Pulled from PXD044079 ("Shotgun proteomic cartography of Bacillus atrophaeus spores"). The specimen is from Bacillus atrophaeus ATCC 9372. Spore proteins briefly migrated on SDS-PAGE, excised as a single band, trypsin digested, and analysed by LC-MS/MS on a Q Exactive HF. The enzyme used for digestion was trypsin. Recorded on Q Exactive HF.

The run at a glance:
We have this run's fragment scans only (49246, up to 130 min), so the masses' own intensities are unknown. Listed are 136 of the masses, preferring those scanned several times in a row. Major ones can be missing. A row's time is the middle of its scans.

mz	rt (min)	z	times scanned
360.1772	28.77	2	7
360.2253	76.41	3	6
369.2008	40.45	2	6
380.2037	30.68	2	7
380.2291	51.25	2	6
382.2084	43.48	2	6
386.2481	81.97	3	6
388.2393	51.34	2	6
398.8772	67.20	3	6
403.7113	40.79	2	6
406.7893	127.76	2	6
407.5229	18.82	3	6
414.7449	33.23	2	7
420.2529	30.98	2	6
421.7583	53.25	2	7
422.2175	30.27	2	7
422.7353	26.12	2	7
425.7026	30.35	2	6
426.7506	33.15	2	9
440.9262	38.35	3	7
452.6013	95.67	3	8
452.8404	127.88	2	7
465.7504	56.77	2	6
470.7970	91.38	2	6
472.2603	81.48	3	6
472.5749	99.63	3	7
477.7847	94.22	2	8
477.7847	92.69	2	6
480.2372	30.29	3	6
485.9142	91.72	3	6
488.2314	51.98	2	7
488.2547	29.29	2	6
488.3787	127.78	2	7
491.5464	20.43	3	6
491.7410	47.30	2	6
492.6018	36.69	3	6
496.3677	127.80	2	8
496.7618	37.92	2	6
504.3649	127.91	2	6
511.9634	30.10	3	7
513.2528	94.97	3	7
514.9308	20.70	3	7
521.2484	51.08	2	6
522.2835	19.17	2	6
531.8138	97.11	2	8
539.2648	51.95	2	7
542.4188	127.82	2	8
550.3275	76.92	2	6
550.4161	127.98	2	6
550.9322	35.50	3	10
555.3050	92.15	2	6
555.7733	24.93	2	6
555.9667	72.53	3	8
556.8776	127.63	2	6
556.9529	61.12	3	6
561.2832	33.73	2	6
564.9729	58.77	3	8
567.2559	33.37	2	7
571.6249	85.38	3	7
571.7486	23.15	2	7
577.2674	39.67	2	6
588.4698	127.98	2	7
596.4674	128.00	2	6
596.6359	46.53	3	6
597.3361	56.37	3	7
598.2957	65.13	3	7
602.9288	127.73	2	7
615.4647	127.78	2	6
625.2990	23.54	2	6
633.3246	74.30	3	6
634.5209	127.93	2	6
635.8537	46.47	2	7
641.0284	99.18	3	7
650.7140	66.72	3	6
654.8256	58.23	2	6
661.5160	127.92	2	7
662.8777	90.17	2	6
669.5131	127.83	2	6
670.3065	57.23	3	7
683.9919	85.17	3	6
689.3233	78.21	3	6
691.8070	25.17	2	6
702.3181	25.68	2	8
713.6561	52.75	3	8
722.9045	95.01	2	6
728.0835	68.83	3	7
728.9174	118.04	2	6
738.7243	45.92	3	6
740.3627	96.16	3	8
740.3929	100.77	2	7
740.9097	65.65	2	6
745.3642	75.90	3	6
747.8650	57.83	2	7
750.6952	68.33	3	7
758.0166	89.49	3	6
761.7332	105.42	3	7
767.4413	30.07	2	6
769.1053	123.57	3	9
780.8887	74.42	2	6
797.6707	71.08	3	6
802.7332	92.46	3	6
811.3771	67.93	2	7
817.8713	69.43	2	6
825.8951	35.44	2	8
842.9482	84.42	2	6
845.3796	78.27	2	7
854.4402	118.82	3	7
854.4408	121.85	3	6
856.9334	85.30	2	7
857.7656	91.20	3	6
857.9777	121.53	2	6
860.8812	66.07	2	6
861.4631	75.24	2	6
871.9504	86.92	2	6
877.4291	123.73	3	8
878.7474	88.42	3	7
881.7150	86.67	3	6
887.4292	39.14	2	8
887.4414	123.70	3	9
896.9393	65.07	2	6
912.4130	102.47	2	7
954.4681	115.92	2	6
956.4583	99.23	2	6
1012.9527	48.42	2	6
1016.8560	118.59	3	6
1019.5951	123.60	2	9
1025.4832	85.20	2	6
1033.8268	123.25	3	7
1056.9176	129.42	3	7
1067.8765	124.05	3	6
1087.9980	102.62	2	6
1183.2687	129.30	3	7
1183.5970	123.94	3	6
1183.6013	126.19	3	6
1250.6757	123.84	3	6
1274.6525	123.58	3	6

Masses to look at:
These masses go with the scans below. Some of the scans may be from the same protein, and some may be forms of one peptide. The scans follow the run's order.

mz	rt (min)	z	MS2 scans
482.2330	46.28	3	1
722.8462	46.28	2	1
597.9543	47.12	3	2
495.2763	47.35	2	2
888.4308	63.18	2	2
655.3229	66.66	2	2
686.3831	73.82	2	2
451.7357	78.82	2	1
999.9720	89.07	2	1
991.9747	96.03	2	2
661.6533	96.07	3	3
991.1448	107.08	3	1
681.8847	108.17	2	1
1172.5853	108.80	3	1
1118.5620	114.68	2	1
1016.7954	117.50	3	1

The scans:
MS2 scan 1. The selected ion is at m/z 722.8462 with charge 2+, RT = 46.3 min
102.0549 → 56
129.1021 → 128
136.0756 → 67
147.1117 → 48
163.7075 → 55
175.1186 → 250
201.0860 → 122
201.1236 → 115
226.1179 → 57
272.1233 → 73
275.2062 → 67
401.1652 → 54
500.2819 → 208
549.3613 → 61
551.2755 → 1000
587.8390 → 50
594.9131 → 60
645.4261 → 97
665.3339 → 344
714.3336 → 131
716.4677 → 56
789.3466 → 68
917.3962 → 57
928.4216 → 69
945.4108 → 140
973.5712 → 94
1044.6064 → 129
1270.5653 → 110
Peaks accounted for: 175.1186 y1 +R, 500.2819 y4 +PVE, 789.3466 y6 +C[+57.0215]E, 551.2755 y9²⁺ +GVR, 665.3339 y11²⁺ +ID, 401.1652 b4, 945.4108 b8, 1270.5653 b11 +PVE, 928.4216 y7-NH3, 201.1236 a2, 714.3336 prec-NH3²⁺, 102.0549 imm E
Proposed peptide: DIDGVRC[+57.0215]EPVER (high)
Apparently also in the isolation window: EAAEAEQAVASIKK, charge 2, m/z 722.89; its peaks: 147.1117 y1, 201.0860 b2, 272.1233 b3, 275.2062 y2, 645.4261 y6, 716.4677 y7, 973.5712 y9, 1044.6064 y10

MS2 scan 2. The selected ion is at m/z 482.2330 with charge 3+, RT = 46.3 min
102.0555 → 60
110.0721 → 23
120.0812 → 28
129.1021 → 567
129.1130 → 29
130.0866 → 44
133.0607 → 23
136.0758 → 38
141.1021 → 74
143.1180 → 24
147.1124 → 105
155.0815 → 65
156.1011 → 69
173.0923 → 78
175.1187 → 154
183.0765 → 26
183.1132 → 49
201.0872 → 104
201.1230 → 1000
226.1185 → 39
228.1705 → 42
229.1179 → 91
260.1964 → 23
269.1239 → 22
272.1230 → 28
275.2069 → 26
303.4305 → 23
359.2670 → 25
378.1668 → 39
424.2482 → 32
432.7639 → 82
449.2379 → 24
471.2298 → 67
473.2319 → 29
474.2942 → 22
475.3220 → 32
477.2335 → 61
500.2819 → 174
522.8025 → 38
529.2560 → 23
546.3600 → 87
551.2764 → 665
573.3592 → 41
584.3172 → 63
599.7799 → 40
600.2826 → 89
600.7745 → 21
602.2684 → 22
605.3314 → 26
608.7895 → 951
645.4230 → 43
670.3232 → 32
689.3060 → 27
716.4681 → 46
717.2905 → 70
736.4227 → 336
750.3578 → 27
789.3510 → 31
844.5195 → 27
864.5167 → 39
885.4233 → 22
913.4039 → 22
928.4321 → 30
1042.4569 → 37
The same neutral mass as scan 1, at another charge and at about the same time. Shared peaks include that scan's y1, y4, y6 and y9²⁺.
Peaks accounted for: 175.1187 y1 +R, 500.2819 y4 +PVE, 789.3510 y6 +C[+57.0215]E, 473.2319 y7²⁺ +R, 551.2764 y9²⁺ +GV, 608.7895 y10²⁺ +D, 229.1179 b2 +DI, 1042.4569 b9, 928.4321 y7-NH3, 599.7799 y10-H2O²⁺, 201.1230 a2, 272.1230 internal DGV, 102.0555 imm E, 129.1130 imm R
Proposed peptide: DIDGVRC[+57.0215]EPVER (high)
Apparently also in the isolation window: VKYVDVIK, charge 2, m/z 482.30; its peaks: 147.1124 y1, 228.1705 b2, 260.1964 y2, 359.2670 y3, 474.2942 y4, 573.3592 y5, 605.3314 b5, 736.4227 y6, 864.5167 y7

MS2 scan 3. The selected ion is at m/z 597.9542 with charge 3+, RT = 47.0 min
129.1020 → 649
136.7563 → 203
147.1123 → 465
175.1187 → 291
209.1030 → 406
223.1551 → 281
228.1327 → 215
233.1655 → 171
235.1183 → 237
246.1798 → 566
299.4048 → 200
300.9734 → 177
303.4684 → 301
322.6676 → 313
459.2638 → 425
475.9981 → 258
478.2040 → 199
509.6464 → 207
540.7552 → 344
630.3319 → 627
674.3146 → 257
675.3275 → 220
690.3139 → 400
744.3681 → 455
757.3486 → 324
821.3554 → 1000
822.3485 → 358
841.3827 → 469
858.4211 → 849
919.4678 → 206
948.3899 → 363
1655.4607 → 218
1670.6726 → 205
Peaks accounted for: 175.1187 y1 +R, 459.2638 y4 +GQV, 630.3319 y6 +GN, 744.3681 y7 +N, 858.4211 y8 +N, 690.3139 b6, 821.3554 b7 +M, 841.3827 y8-NH3
Proposed peptide: KGEM[+15.9949]IDMINNGNGQVR (medium); or KGEMIDM[+15.9949]INNGNGQVR (very low)

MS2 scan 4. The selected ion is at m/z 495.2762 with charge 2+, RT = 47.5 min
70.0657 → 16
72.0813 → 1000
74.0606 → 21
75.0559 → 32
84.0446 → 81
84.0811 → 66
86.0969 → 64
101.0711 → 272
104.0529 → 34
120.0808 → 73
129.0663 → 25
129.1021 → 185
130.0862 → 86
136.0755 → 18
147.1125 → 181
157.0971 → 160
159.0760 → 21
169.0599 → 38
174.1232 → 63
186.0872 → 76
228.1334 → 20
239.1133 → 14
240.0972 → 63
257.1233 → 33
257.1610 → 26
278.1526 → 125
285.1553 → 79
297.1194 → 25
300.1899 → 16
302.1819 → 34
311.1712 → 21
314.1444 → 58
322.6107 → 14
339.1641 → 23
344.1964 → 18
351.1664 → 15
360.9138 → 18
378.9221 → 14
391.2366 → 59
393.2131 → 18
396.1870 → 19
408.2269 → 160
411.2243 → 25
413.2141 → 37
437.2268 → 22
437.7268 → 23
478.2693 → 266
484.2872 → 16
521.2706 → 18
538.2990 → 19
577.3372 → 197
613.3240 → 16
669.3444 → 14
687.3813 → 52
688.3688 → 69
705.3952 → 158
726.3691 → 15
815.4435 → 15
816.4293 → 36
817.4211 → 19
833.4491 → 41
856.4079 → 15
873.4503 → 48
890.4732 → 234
Peaks accounted for: 147.1125 y1 +K, 278.1526 y2 +M, 391.2366 y3 +L, 478.2693 y4 +S, 577.3372 y5 +V, 705.3952 y6 +Q, 833.4491 y7 +Q, 890.4732 y8 +G, 157.0971 b2 +VG, 285.1553 b3 +Q, 413.2141 b4 +Q, 130.0862 y1-NH3, 687.3813 y6-H2O, 688.3688 y6-NH3, 344.1964 y6-H2O²⁺, 815.4435 y7-H2O, 816.4293 y7-NH3, 408.2269 y7-H2O²⁺, 873.4503 y8-NH3, 437.2268 y8-NH3²⁺, 396.1870 b4-NH3, 129.1021 a2, 257.1610 a3, 186.0872 internal GQ, 228.1334 internal QV, 257.1233 internal QQ, 300.1899 internal VSL, 314.1444 internal GQQ, 72.0813 imm V, 84.0446 imm Q-NH3, 84.0811 imm K-NH3, 86.0969 imm L/I, 101.0711 imm Q, 104.0529 imm M, 437.7268 y8-NH3²⁺ 13C
Proposed peptide: VGQQVSLMK (high)

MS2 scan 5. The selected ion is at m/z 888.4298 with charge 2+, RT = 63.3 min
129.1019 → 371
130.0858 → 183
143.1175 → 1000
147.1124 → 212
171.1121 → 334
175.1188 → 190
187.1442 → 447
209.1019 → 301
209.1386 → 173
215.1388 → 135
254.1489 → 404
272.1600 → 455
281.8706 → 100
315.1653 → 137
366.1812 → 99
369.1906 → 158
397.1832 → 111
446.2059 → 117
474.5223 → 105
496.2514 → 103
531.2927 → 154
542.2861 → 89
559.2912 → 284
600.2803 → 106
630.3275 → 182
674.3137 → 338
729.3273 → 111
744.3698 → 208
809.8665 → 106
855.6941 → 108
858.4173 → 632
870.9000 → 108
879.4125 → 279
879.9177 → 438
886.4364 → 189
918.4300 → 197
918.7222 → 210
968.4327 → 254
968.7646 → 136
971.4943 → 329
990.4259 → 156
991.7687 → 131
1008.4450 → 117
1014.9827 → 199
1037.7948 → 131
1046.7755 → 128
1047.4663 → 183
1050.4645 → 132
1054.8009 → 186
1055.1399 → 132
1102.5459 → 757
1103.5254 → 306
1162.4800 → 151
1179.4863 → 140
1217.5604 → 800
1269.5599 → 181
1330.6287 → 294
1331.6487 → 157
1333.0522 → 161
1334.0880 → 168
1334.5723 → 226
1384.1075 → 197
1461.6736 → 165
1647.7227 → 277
Peaks accounted for: 175.1188 y1 +R, 630.3275 y6, 744.3698 y7 +N, 858.4173 y8 +N, 971.4943 y9 +I, 1102.5459 y10 +M, 1217.5604 y11 +D, 1330.6287 y12 +I, 1461.6736 y13 +M, 1647.7227 y15 +GE, 315.1653 b3 +KGE, 446.2059 b4 +M, 559.2912 b5 +I, 674.3137 b6 +D, 918.4300 b8 +MI, 600.2803 y11-H2O²⁺, 531.2927 a5, 879.4125 prec-H2O²⁺, 879.9177 prec-NH3²⁺
Proposed peptide: KGEMIDMINNGNGQVR (high)

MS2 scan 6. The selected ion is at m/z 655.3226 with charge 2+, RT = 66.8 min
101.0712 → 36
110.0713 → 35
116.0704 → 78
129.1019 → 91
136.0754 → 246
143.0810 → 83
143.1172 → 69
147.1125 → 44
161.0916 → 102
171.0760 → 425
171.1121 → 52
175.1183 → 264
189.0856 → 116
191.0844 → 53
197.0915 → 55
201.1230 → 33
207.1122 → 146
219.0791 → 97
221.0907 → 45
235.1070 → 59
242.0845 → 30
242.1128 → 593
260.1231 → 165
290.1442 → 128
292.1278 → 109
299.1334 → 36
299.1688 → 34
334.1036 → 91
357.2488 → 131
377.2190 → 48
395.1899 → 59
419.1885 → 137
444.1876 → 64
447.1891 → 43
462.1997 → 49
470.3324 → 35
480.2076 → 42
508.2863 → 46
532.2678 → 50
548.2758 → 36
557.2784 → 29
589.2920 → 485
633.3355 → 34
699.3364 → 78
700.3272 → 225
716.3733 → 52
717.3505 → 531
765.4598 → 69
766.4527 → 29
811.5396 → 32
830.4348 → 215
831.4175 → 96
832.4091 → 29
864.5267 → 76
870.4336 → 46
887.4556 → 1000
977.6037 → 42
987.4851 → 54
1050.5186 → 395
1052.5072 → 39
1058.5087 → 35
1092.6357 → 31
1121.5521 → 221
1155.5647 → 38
Peaks accounted for: 175.1183 y1 +R, 290.1442 y2 +D, 419.1885 y3 +E, 532.2678 y4 +I, 589.2920 y5 +G, 717.3505 y6 +Q, 830.4348 y7 +I, 887.4556 y8 +G, 1050.5186 y9 +Y, 1121.5521 y10 +A, 189.0856 b2 +ST, 260.1231 b3 +A, 480.2076 b5 +YG, 699.3364 y6-H2O, 700.3272 y6-NH3, 870.4336 y8-NH3, 171.0760 b2-H2O, 242.1128 b3-H2O, 462.1997 b5-H2O, 161.0916 a2, 143.1172 internal GI-CO, 171.1121 internal GI, 207.1122 internal AY-CO, 221.0907 internal YG, 235.1070 internal AY, 292.1278 internal AYG, 299.1688 internal GIQ, 101.0712 imm Q, 136.0754 imm Y
Proposed peptide: STAYGIQGIEDR (high)

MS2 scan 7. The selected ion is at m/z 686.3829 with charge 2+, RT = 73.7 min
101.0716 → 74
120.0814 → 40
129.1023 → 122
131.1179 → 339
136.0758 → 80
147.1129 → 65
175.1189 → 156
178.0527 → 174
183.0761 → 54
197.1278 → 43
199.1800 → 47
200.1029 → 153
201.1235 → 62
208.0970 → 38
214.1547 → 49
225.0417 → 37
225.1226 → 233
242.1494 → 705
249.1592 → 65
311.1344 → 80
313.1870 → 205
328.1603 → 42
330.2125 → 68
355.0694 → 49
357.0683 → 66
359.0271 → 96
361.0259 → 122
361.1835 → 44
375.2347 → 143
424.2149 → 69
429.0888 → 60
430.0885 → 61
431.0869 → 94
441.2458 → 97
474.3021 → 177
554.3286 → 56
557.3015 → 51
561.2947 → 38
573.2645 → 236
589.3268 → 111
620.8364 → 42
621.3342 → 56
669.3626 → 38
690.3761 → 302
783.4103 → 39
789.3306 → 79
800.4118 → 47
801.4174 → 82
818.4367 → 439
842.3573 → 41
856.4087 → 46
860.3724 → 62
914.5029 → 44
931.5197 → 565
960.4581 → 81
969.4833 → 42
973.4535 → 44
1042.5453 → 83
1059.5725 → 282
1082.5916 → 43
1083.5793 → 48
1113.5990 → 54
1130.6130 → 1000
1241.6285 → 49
Peaks accounted for: 175.1189 y1 +R, 375.2347 y3 +SL, 474.3021 y4 +V, 589.3268 y5 +D, 690.3761 y6 +T, 818.4367 y7 +Q, 931.5197 y8 +L, 1059.5725 y9 +Q, 1130.6130 y10 +A, 242.1494 b2 +LQ, 313.1870 b3 +A, 441.2458 b4 +Q, 554.3286 b5 +L, 1042.5453 y9-NH3, 557.3015 y10-NH3²⁺, 620.8364 y11-H2O²⁺, 225.1226 b2-NH3, 424.2149 b4-NH3, 214.1547 a2, 200.1029 internal QA, 201.1235 internal SL, 328.1603 internal QAQ, 101.0716 imm Q, 621.3342 y11-H2O²⁺ 13C
Proposed peptide: LQAQLQTDVSLR (high)

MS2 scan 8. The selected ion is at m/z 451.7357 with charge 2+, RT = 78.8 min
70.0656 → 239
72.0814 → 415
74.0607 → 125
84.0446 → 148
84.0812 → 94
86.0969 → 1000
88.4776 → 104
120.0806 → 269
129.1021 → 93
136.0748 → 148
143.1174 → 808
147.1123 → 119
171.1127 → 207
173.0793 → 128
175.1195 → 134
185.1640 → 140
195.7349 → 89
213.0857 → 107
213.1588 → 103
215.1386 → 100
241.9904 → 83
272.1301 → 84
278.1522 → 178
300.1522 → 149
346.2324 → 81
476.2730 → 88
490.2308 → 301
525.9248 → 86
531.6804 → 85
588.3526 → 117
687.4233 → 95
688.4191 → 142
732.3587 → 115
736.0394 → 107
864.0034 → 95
Peaks accounted for: 147.1123 y1 +K, 278.1522 y2 +M, 490.2308 y4 +PD, 732.3587 y6 +EL, 171.1127 b2 +GL, 300.1522 b3 +E, 129.1021 y1-H2O, 143.1174 a2, 213.0857 internal PD, 70.0656 imm P, 84.0446 imm E-H2O, 84.0812 imm K-NH3, 86.0969 imm L/I
Proposed peptide: GLELPDMK (high)

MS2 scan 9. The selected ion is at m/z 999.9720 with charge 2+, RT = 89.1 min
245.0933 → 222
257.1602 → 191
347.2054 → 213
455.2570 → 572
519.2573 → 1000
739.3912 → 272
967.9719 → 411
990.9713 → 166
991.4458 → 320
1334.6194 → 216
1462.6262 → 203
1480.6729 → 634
Peaks accounted for: 519.2573 y4, 739.3912 b7, 1480.6729 b13, 257.1602 y2-H2O, 1334.6194 b12-H2O, 967.9719 prec-CH4SO²⁺, 990.9713 prec-H2O²⁺, 991.4458 prec-NH3²⁺, 245.0933 internal PM[+15.9949]
Proposed peptide: GFGILNHTFDSYQPM[+15.9949]QK (low)

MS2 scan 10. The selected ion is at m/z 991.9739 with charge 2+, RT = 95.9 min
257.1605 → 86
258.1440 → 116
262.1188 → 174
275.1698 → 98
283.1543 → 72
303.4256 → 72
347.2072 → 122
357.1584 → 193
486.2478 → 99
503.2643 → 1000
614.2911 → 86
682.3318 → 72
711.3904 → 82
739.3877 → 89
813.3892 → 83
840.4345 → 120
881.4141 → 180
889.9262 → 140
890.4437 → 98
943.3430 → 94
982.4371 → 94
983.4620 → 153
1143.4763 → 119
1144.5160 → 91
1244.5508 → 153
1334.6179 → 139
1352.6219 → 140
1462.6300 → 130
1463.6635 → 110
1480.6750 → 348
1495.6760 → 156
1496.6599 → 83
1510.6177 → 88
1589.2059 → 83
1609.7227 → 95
Peaks accounted for: 275.1698 y2 +QK, 503.2643 y4 +PM, 881.4141 y7 +SYQ, 1244.5508 y10 +TFD, 1495.6760 y12 +NH, 889.9262 y15²⁺ +GIL, 262.1188 b3 +GFG, 739.3877 b7, 840.4345 b8 +T, 1352.6219 b12, 1480.6750 b13 +Q, 257.1605 y2-H2O, 258.1440 y2-NH3, 614.2911 y5-NH3, 1334.6179 b12-H2O, 1463.6635 b13-NH3, 711.3904 a7, 983.4620 prec-NH3²⁺, 357.1584 internal QPM
Proposed peptide: GFGILNHTFDSYQPMQK (high)

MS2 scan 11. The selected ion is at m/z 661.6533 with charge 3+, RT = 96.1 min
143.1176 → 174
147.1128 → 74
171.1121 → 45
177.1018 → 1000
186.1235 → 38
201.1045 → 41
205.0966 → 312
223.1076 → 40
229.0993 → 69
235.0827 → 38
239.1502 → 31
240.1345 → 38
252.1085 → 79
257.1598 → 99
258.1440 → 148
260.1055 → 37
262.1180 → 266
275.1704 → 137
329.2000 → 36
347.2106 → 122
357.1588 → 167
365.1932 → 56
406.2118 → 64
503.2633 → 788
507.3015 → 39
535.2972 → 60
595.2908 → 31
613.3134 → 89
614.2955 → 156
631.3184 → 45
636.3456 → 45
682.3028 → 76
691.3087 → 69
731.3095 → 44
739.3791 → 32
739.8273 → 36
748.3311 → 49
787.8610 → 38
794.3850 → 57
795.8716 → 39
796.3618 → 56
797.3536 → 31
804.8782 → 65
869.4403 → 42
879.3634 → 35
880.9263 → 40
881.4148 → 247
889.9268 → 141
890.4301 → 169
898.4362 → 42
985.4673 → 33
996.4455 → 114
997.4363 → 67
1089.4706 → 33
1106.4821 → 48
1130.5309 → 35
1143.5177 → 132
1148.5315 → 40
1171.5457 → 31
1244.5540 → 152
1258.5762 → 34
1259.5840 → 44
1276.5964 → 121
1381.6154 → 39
Same neutral mass as scan 10, at another charge and at about the same time. The peaks in common include scan 10's b3, b7, y2, y4, y7, y10 and y15²⁺.
Peaks accounted for: 147.1128 y1 +K, 275.1704 y2 +Q, 406.2118 y3 +M, 503.2633 y4 +P, 631.3184 y5 +Q, 794.3850 y6 +Y, 881.4148 y7 +S, 996.4455 y8 +D, 1143.5177 y9 +F, 1244.5540 y10 +T, 1381.6154 y11 +H, 691.3087 y11²⁺, 748.3311 y12²⁺ +N, 804.8782 y13²⁺ +L, 889.9268 y15²⁺ +GI, 205.0966 b2 +GF, 262.1180 b3 +G, 739.3791 b7, 595.2908 b11²⁺, 257.1598 y2-H2O, 258.1440 y2-NH3, 614.2955 y5-NH3, 682.3028 y11-H2O²⁺, 739.8273 y12-NH3²⁺, 795.8716 y13-H2O²⁺, 796.3618 y13-NH3²⁺, 880.9263 y15-H2O²⁺, 1171.5457 b11-H2O, 177.1018 a2, 143.1176 internal GI-CO, 171.1121 internal GI, 201.1045 internal PM-CO, 229.0993 internal PM, 252.1085 internal NH, 260.1055 internal MQ, 357.1588 internal QPM, 365.1932 internal LNH, 890.4301 y15²⁺ 13C
Proposed peptide: GFGILNHTFDSYQPMQK (high)

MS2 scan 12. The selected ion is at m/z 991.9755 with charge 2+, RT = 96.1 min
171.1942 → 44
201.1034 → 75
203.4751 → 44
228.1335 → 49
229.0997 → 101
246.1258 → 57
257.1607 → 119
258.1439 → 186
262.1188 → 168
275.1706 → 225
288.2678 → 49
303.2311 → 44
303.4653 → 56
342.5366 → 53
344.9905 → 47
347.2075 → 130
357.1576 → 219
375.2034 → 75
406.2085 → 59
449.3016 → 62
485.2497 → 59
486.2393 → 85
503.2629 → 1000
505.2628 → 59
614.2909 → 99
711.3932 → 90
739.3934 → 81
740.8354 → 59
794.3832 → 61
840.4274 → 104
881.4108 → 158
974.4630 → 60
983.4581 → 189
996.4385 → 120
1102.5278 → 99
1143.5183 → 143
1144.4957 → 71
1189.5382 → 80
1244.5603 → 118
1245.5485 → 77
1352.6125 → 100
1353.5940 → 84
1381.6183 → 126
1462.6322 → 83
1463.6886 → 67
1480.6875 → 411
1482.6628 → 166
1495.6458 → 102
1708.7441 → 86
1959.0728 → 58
The same neutral mass as scan 11, at another charge and at about the same time. The peaks in common include that scan's y3, y4, y6, y7, y8, y9, y10 and y11.
Peaks accounted for: 275.1706 y2 +QK, 406.2085 y3 +M, 503.2629 y4 +P, 794.3832 y6 +YQ, 881.4108 y7 +S, 996.4385 y8 +D, 1143.5183 y9 +F, 1244.5603 y10 +T, 1381.6183 y11 +H, 1495.6458 y12 +N, 262.1188 b3 +GFG, 375.2034 b4 +I, 739.3934 b7 +LNH, 840.4274 b8 +T, 1102.5278 b10 +FD, 1352.6125 b12 +SY, 1480.6875 b13 +Q, 740.8354 b13²⁺, 257.1607 y2-H2O, 258.1439 y2-NH3, 486.2393 y4-NH3, 614.2909 y5-NH3, 485.2497 b9-H2O²⁺, 347.2075 a4, 711.3932 a7, 983.4581 prec-NH3²⁺, 201.1034 internal PM-CO, 228.1335 internal LN, 229.0997 internal PM, 357.1576 internal QPM
Proposed peptide: GFGILNHTFDSYQPMQK (high)

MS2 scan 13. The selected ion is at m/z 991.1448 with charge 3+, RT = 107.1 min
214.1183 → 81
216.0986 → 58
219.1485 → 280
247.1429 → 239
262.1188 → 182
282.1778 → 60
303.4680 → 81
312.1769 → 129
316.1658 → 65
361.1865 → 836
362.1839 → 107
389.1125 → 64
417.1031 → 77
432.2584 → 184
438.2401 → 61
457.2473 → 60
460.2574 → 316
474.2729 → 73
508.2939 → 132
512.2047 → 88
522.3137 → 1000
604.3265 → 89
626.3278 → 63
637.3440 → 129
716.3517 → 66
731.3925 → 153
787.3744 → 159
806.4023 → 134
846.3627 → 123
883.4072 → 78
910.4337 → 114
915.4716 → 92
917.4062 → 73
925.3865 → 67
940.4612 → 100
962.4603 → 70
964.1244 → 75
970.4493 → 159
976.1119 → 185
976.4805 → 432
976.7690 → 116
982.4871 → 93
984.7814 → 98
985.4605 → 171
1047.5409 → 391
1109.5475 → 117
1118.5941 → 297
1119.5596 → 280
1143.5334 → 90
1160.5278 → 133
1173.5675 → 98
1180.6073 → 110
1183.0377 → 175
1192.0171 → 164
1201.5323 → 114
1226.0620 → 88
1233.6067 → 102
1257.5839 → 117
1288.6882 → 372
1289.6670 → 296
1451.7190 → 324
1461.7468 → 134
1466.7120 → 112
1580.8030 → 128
Peaks accounted for: none made
Proposed peptide: no reliable match

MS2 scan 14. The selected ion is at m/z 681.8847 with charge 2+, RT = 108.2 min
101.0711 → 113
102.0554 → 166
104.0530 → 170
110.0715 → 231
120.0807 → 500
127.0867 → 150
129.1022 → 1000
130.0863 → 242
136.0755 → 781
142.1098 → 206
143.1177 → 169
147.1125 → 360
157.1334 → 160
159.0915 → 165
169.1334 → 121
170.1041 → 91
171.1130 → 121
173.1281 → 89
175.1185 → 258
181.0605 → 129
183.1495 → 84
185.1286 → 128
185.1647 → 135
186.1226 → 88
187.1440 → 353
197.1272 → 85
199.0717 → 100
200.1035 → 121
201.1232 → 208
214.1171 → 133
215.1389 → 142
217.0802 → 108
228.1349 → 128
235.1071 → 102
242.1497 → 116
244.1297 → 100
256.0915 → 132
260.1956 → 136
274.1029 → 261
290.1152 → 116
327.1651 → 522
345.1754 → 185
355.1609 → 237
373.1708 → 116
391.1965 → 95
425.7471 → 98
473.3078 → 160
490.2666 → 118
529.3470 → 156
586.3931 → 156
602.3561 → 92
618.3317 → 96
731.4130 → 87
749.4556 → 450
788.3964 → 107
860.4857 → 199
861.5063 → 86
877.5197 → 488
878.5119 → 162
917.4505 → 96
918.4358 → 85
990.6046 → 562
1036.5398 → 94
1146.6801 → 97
Peaks accounted for: 147.1125 y1 +K, 260.1956 y2 +I, 473.3078 y4 +NV, 586.3931 y5 +L, 749.4556 y6 +Y, 877.5197 y7 +Q, 990.6046 y8 +I, 1146.6801 y10 +GV, 217.0802 b2 +ES, 274.1029 b3 +G, 373.1708 b4 +V, 129.1022 y1-H2O, 130.0863 y1-NH3, 860.4857 y7-NH3, 199.0717 b2-H2O, 256.0915 b3-H2O, 355.1609 b4-H2O, 102.0554 a1, 345.1754 a4, 244.1297 internal SGV, 391.1965 internal YLN, 490.2666 internal YLNV, 101.0711 imm Q, 136.0755 imm Y
Proposed peptide: ESGVIQYLNVIK (high)

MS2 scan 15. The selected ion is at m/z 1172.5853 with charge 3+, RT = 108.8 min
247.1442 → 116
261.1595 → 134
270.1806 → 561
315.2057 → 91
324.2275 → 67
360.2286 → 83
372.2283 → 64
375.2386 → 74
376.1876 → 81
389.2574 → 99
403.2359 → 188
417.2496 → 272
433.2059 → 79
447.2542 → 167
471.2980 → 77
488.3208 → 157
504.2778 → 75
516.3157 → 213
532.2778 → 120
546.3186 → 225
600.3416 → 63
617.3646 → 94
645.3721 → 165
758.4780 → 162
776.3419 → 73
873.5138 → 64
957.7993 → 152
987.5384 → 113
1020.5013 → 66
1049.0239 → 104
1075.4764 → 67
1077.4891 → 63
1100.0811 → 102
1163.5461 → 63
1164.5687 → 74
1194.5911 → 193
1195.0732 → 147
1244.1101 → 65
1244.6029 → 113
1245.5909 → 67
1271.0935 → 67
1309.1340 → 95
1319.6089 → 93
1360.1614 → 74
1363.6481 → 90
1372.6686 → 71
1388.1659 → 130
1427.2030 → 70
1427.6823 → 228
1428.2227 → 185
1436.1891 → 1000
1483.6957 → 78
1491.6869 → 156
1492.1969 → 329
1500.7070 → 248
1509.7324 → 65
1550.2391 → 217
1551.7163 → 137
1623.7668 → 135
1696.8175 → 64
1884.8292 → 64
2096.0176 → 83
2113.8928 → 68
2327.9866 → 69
Peaks accounted for: 447.2542 y4, 546.3186 y5 +V, 758.4780 y7 +LV, 873.5138 y8 +D, 987.5384 y9 +N, 2096.0176 y19, 1194.5911 y21²⁺ +YE, 1244.1101 y22²⁺ +V, 1500.7070 y27²⁺, 1550.2391 y28²⁺ +V, 1623.7668 y29²⁺ +F, 270.1806 b3 +GVI, 417.2496 b4 +F, 516.3157 b5 +V, 645.3721 b6 +E, 1436.1891 b26²⁺, 315.2057 y3-H2O, 1492.1969 y27-NH3²⁺, 1427.2030 b26-H2O²⁺, 1427.6823 b26-NH3²⁺, 488.3208 a5, 617.3646 a6, 247.1442 internal FV, 261.1595 internal IF, 360.2286 internal VIF, 376.1876 internal FVE, 1244.6029 y22²⁺ 13C
Proposed peptide: GVIFVEPGTEVYEGMIVGEHNRDNDLVVNVSK (fairly high)

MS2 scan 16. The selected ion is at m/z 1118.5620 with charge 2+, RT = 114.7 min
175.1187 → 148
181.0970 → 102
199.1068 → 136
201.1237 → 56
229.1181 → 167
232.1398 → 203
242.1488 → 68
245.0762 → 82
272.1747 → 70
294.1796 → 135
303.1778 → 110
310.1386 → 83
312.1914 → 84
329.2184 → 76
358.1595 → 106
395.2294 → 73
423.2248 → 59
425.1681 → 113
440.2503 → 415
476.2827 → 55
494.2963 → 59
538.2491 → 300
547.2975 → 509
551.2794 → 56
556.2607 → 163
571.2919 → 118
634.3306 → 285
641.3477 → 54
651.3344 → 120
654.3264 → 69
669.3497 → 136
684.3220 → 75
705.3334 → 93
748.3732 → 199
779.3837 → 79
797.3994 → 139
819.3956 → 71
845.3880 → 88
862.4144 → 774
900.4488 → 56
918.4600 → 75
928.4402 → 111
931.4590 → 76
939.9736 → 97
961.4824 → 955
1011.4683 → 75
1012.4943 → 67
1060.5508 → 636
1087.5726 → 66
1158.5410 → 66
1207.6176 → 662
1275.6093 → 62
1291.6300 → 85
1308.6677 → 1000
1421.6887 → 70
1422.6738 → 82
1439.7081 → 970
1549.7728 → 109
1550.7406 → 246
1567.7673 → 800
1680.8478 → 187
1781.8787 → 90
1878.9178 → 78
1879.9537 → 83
Peaks accounted for: 175.1187 y1 +R, 232.1398 y2 +G, 303.1778 y3 +A, 547.2975 y5 +PF, 634.3306 y6 +S, 748.3732 y7 +N, 862.4144 y8 +N, 961.4824 y9 +V, 1060.5508 y10 +V, 1207.6176 y11 +F, 1308.6677 y12 +T, 1439.7081 y13 +M, 1567.7673 y14 +Q, 1680.8478 y15 +L, 1781.8787 y16 +T, 939.9736 y17²⁺ +P, 229.1181 b2 +ID, 358.1595 b3 +E, 556.2607 b5 +PT, 669.3497 b6 +L, 797.3994 b7 +Q, 928.4402 b8 +M, 845.3880 y8-NH3, 1291.6300 y12-NH3, 1421.6887 y13-H2O, 1422.6738 y13-NH3, 1550.7406 y14-NH3, 931.4590 y17-NH3²⁺, 538.2491 b5-H2O, 651.3344 b6-H2O, 779.3837 b7-H2O, 1158.5410 b10-H2O, 201.1237 a2, 641.3477 a6, 900.4488 a8, 181.0970 internal PT-H2O, 199.1068 internal PT, 242.1488 internal LQ, 245.0762 internal DE, 294.1796 internal PTL-H2O, 312.1914 internal PTL, 440.2503 internal PTLQ, 571.2919 internal PTLQM
Proposed peptide: IDEPTLQMTFVVNNSPFAGR (high)

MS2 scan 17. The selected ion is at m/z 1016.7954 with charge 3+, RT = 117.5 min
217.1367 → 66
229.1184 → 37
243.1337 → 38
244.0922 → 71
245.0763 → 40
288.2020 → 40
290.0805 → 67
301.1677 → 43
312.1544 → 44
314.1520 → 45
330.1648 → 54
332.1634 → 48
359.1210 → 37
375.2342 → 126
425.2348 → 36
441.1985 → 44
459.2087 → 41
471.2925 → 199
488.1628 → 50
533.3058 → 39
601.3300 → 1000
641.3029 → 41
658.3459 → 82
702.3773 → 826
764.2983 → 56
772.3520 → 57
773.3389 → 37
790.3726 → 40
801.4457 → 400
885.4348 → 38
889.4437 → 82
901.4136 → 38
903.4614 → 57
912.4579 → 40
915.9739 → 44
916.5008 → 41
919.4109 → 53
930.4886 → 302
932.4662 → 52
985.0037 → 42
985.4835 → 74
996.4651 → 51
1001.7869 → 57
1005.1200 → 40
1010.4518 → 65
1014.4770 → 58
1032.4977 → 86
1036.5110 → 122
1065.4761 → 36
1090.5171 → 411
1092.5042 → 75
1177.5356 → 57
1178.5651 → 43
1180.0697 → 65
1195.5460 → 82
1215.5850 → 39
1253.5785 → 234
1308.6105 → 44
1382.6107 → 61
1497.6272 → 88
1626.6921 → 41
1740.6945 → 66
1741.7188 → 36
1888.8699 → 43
Peaks accounted for: 288.2020 y2 +IR, 375.2342 y3 +S, 601.3300 y5 +PE, 301.1677 y5²⁺, 702.3773 y6 +T, 801.4457 y7 +V, 930.4886 y8 +E, 1090.5171 y9 +C[+57.0215], 1253.5785 y10 +Y, 1382.6107 y11 +E, 1626.6921 y13 +ED, 332.1634 b3 +IMS, 1032.4977 b9, 1195.5460 b10 +Y, 314.1520 b3-H2O, 772.3520 b7-H2O, 885.4348 b8-H2O, 1014.4770 b9-H2O, 1177.5356 b10-H2O, 217.1367 a2, 229.1184 internal EV, 243.1337 internal LE, 244.0922 internal NE, 245.0763 internal ED, 290.0805 internal C[+57.0215]E, 312.1544 internal SLE-H2O, 330.1648 internal SLE, 359.1210 internal NED, 459.2087 internal SLEE, 488.1628 internal NEDE
Proposed peptide: IMSLEESLEYLNEDEYC[+57.0215]EVTPESIR (high)

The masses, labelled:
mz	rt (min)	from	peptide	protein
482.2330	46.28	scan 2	DIDGVRC[+57.0215]EPVER	bipA
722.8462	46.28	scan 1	DIDGVRC[+57.0215]EPVER	bipA
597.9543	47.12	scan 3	KGEM[+15.9949]IDMINNGNGQVR (site uncertain)	bipA
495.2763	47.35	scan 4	VGQQVSLMK	bipA
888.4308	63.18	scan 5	KGEMIDMINNGNGQVR	bipA
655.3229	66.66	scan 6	STAYGIQGIEDR	bipA
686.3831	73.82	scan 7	LQAQLQTDVSLR	bipA
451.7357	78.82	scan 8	GLELPDMK	Hydrolase (A0ABN3ZDT7)
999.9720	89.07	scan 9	GFGILNHTFDSYQPM[+15.9949]QK (uncertain)	bipA, if the peptide is right
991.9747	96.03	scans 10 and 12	GFGILNHTFDSYQPMQK	bipA
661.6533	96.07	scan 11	GFGILNHTFDSYQPMQK	bipA
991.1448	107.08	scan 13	unassigned	-
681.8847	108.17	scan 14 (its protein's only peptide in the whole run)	ESGVIQYLNVIK	Isoprenyl-trasferase (A0ABN3ZFN2) (rests on one peptide)
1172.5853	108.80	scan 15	GVIFVEPGTEVYEGMIVGEHNRDNDLVVNVSK	bipA
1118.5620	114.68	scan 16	IDEPTLQMTFVVNNSPFAGR	bipA
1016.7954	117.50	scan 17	IMSLEESLEYLNEDEYC[+57.0215]EVTPESIR	bipA

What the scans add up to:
- Scans 1, 2, 3, 4, 5, 6, 7, 10, 11, 12, 15, 16 and 17: 9 peptides of Large ribosomal subunit assembly factor BipA (bipA, A0ABM5LW21). These scans cover residues 235-243, 304-323, 337-348, 393-404, 425-440, 463-479, 498-541 and 564-588 of its 612 residues. Scan 9 may belong here too.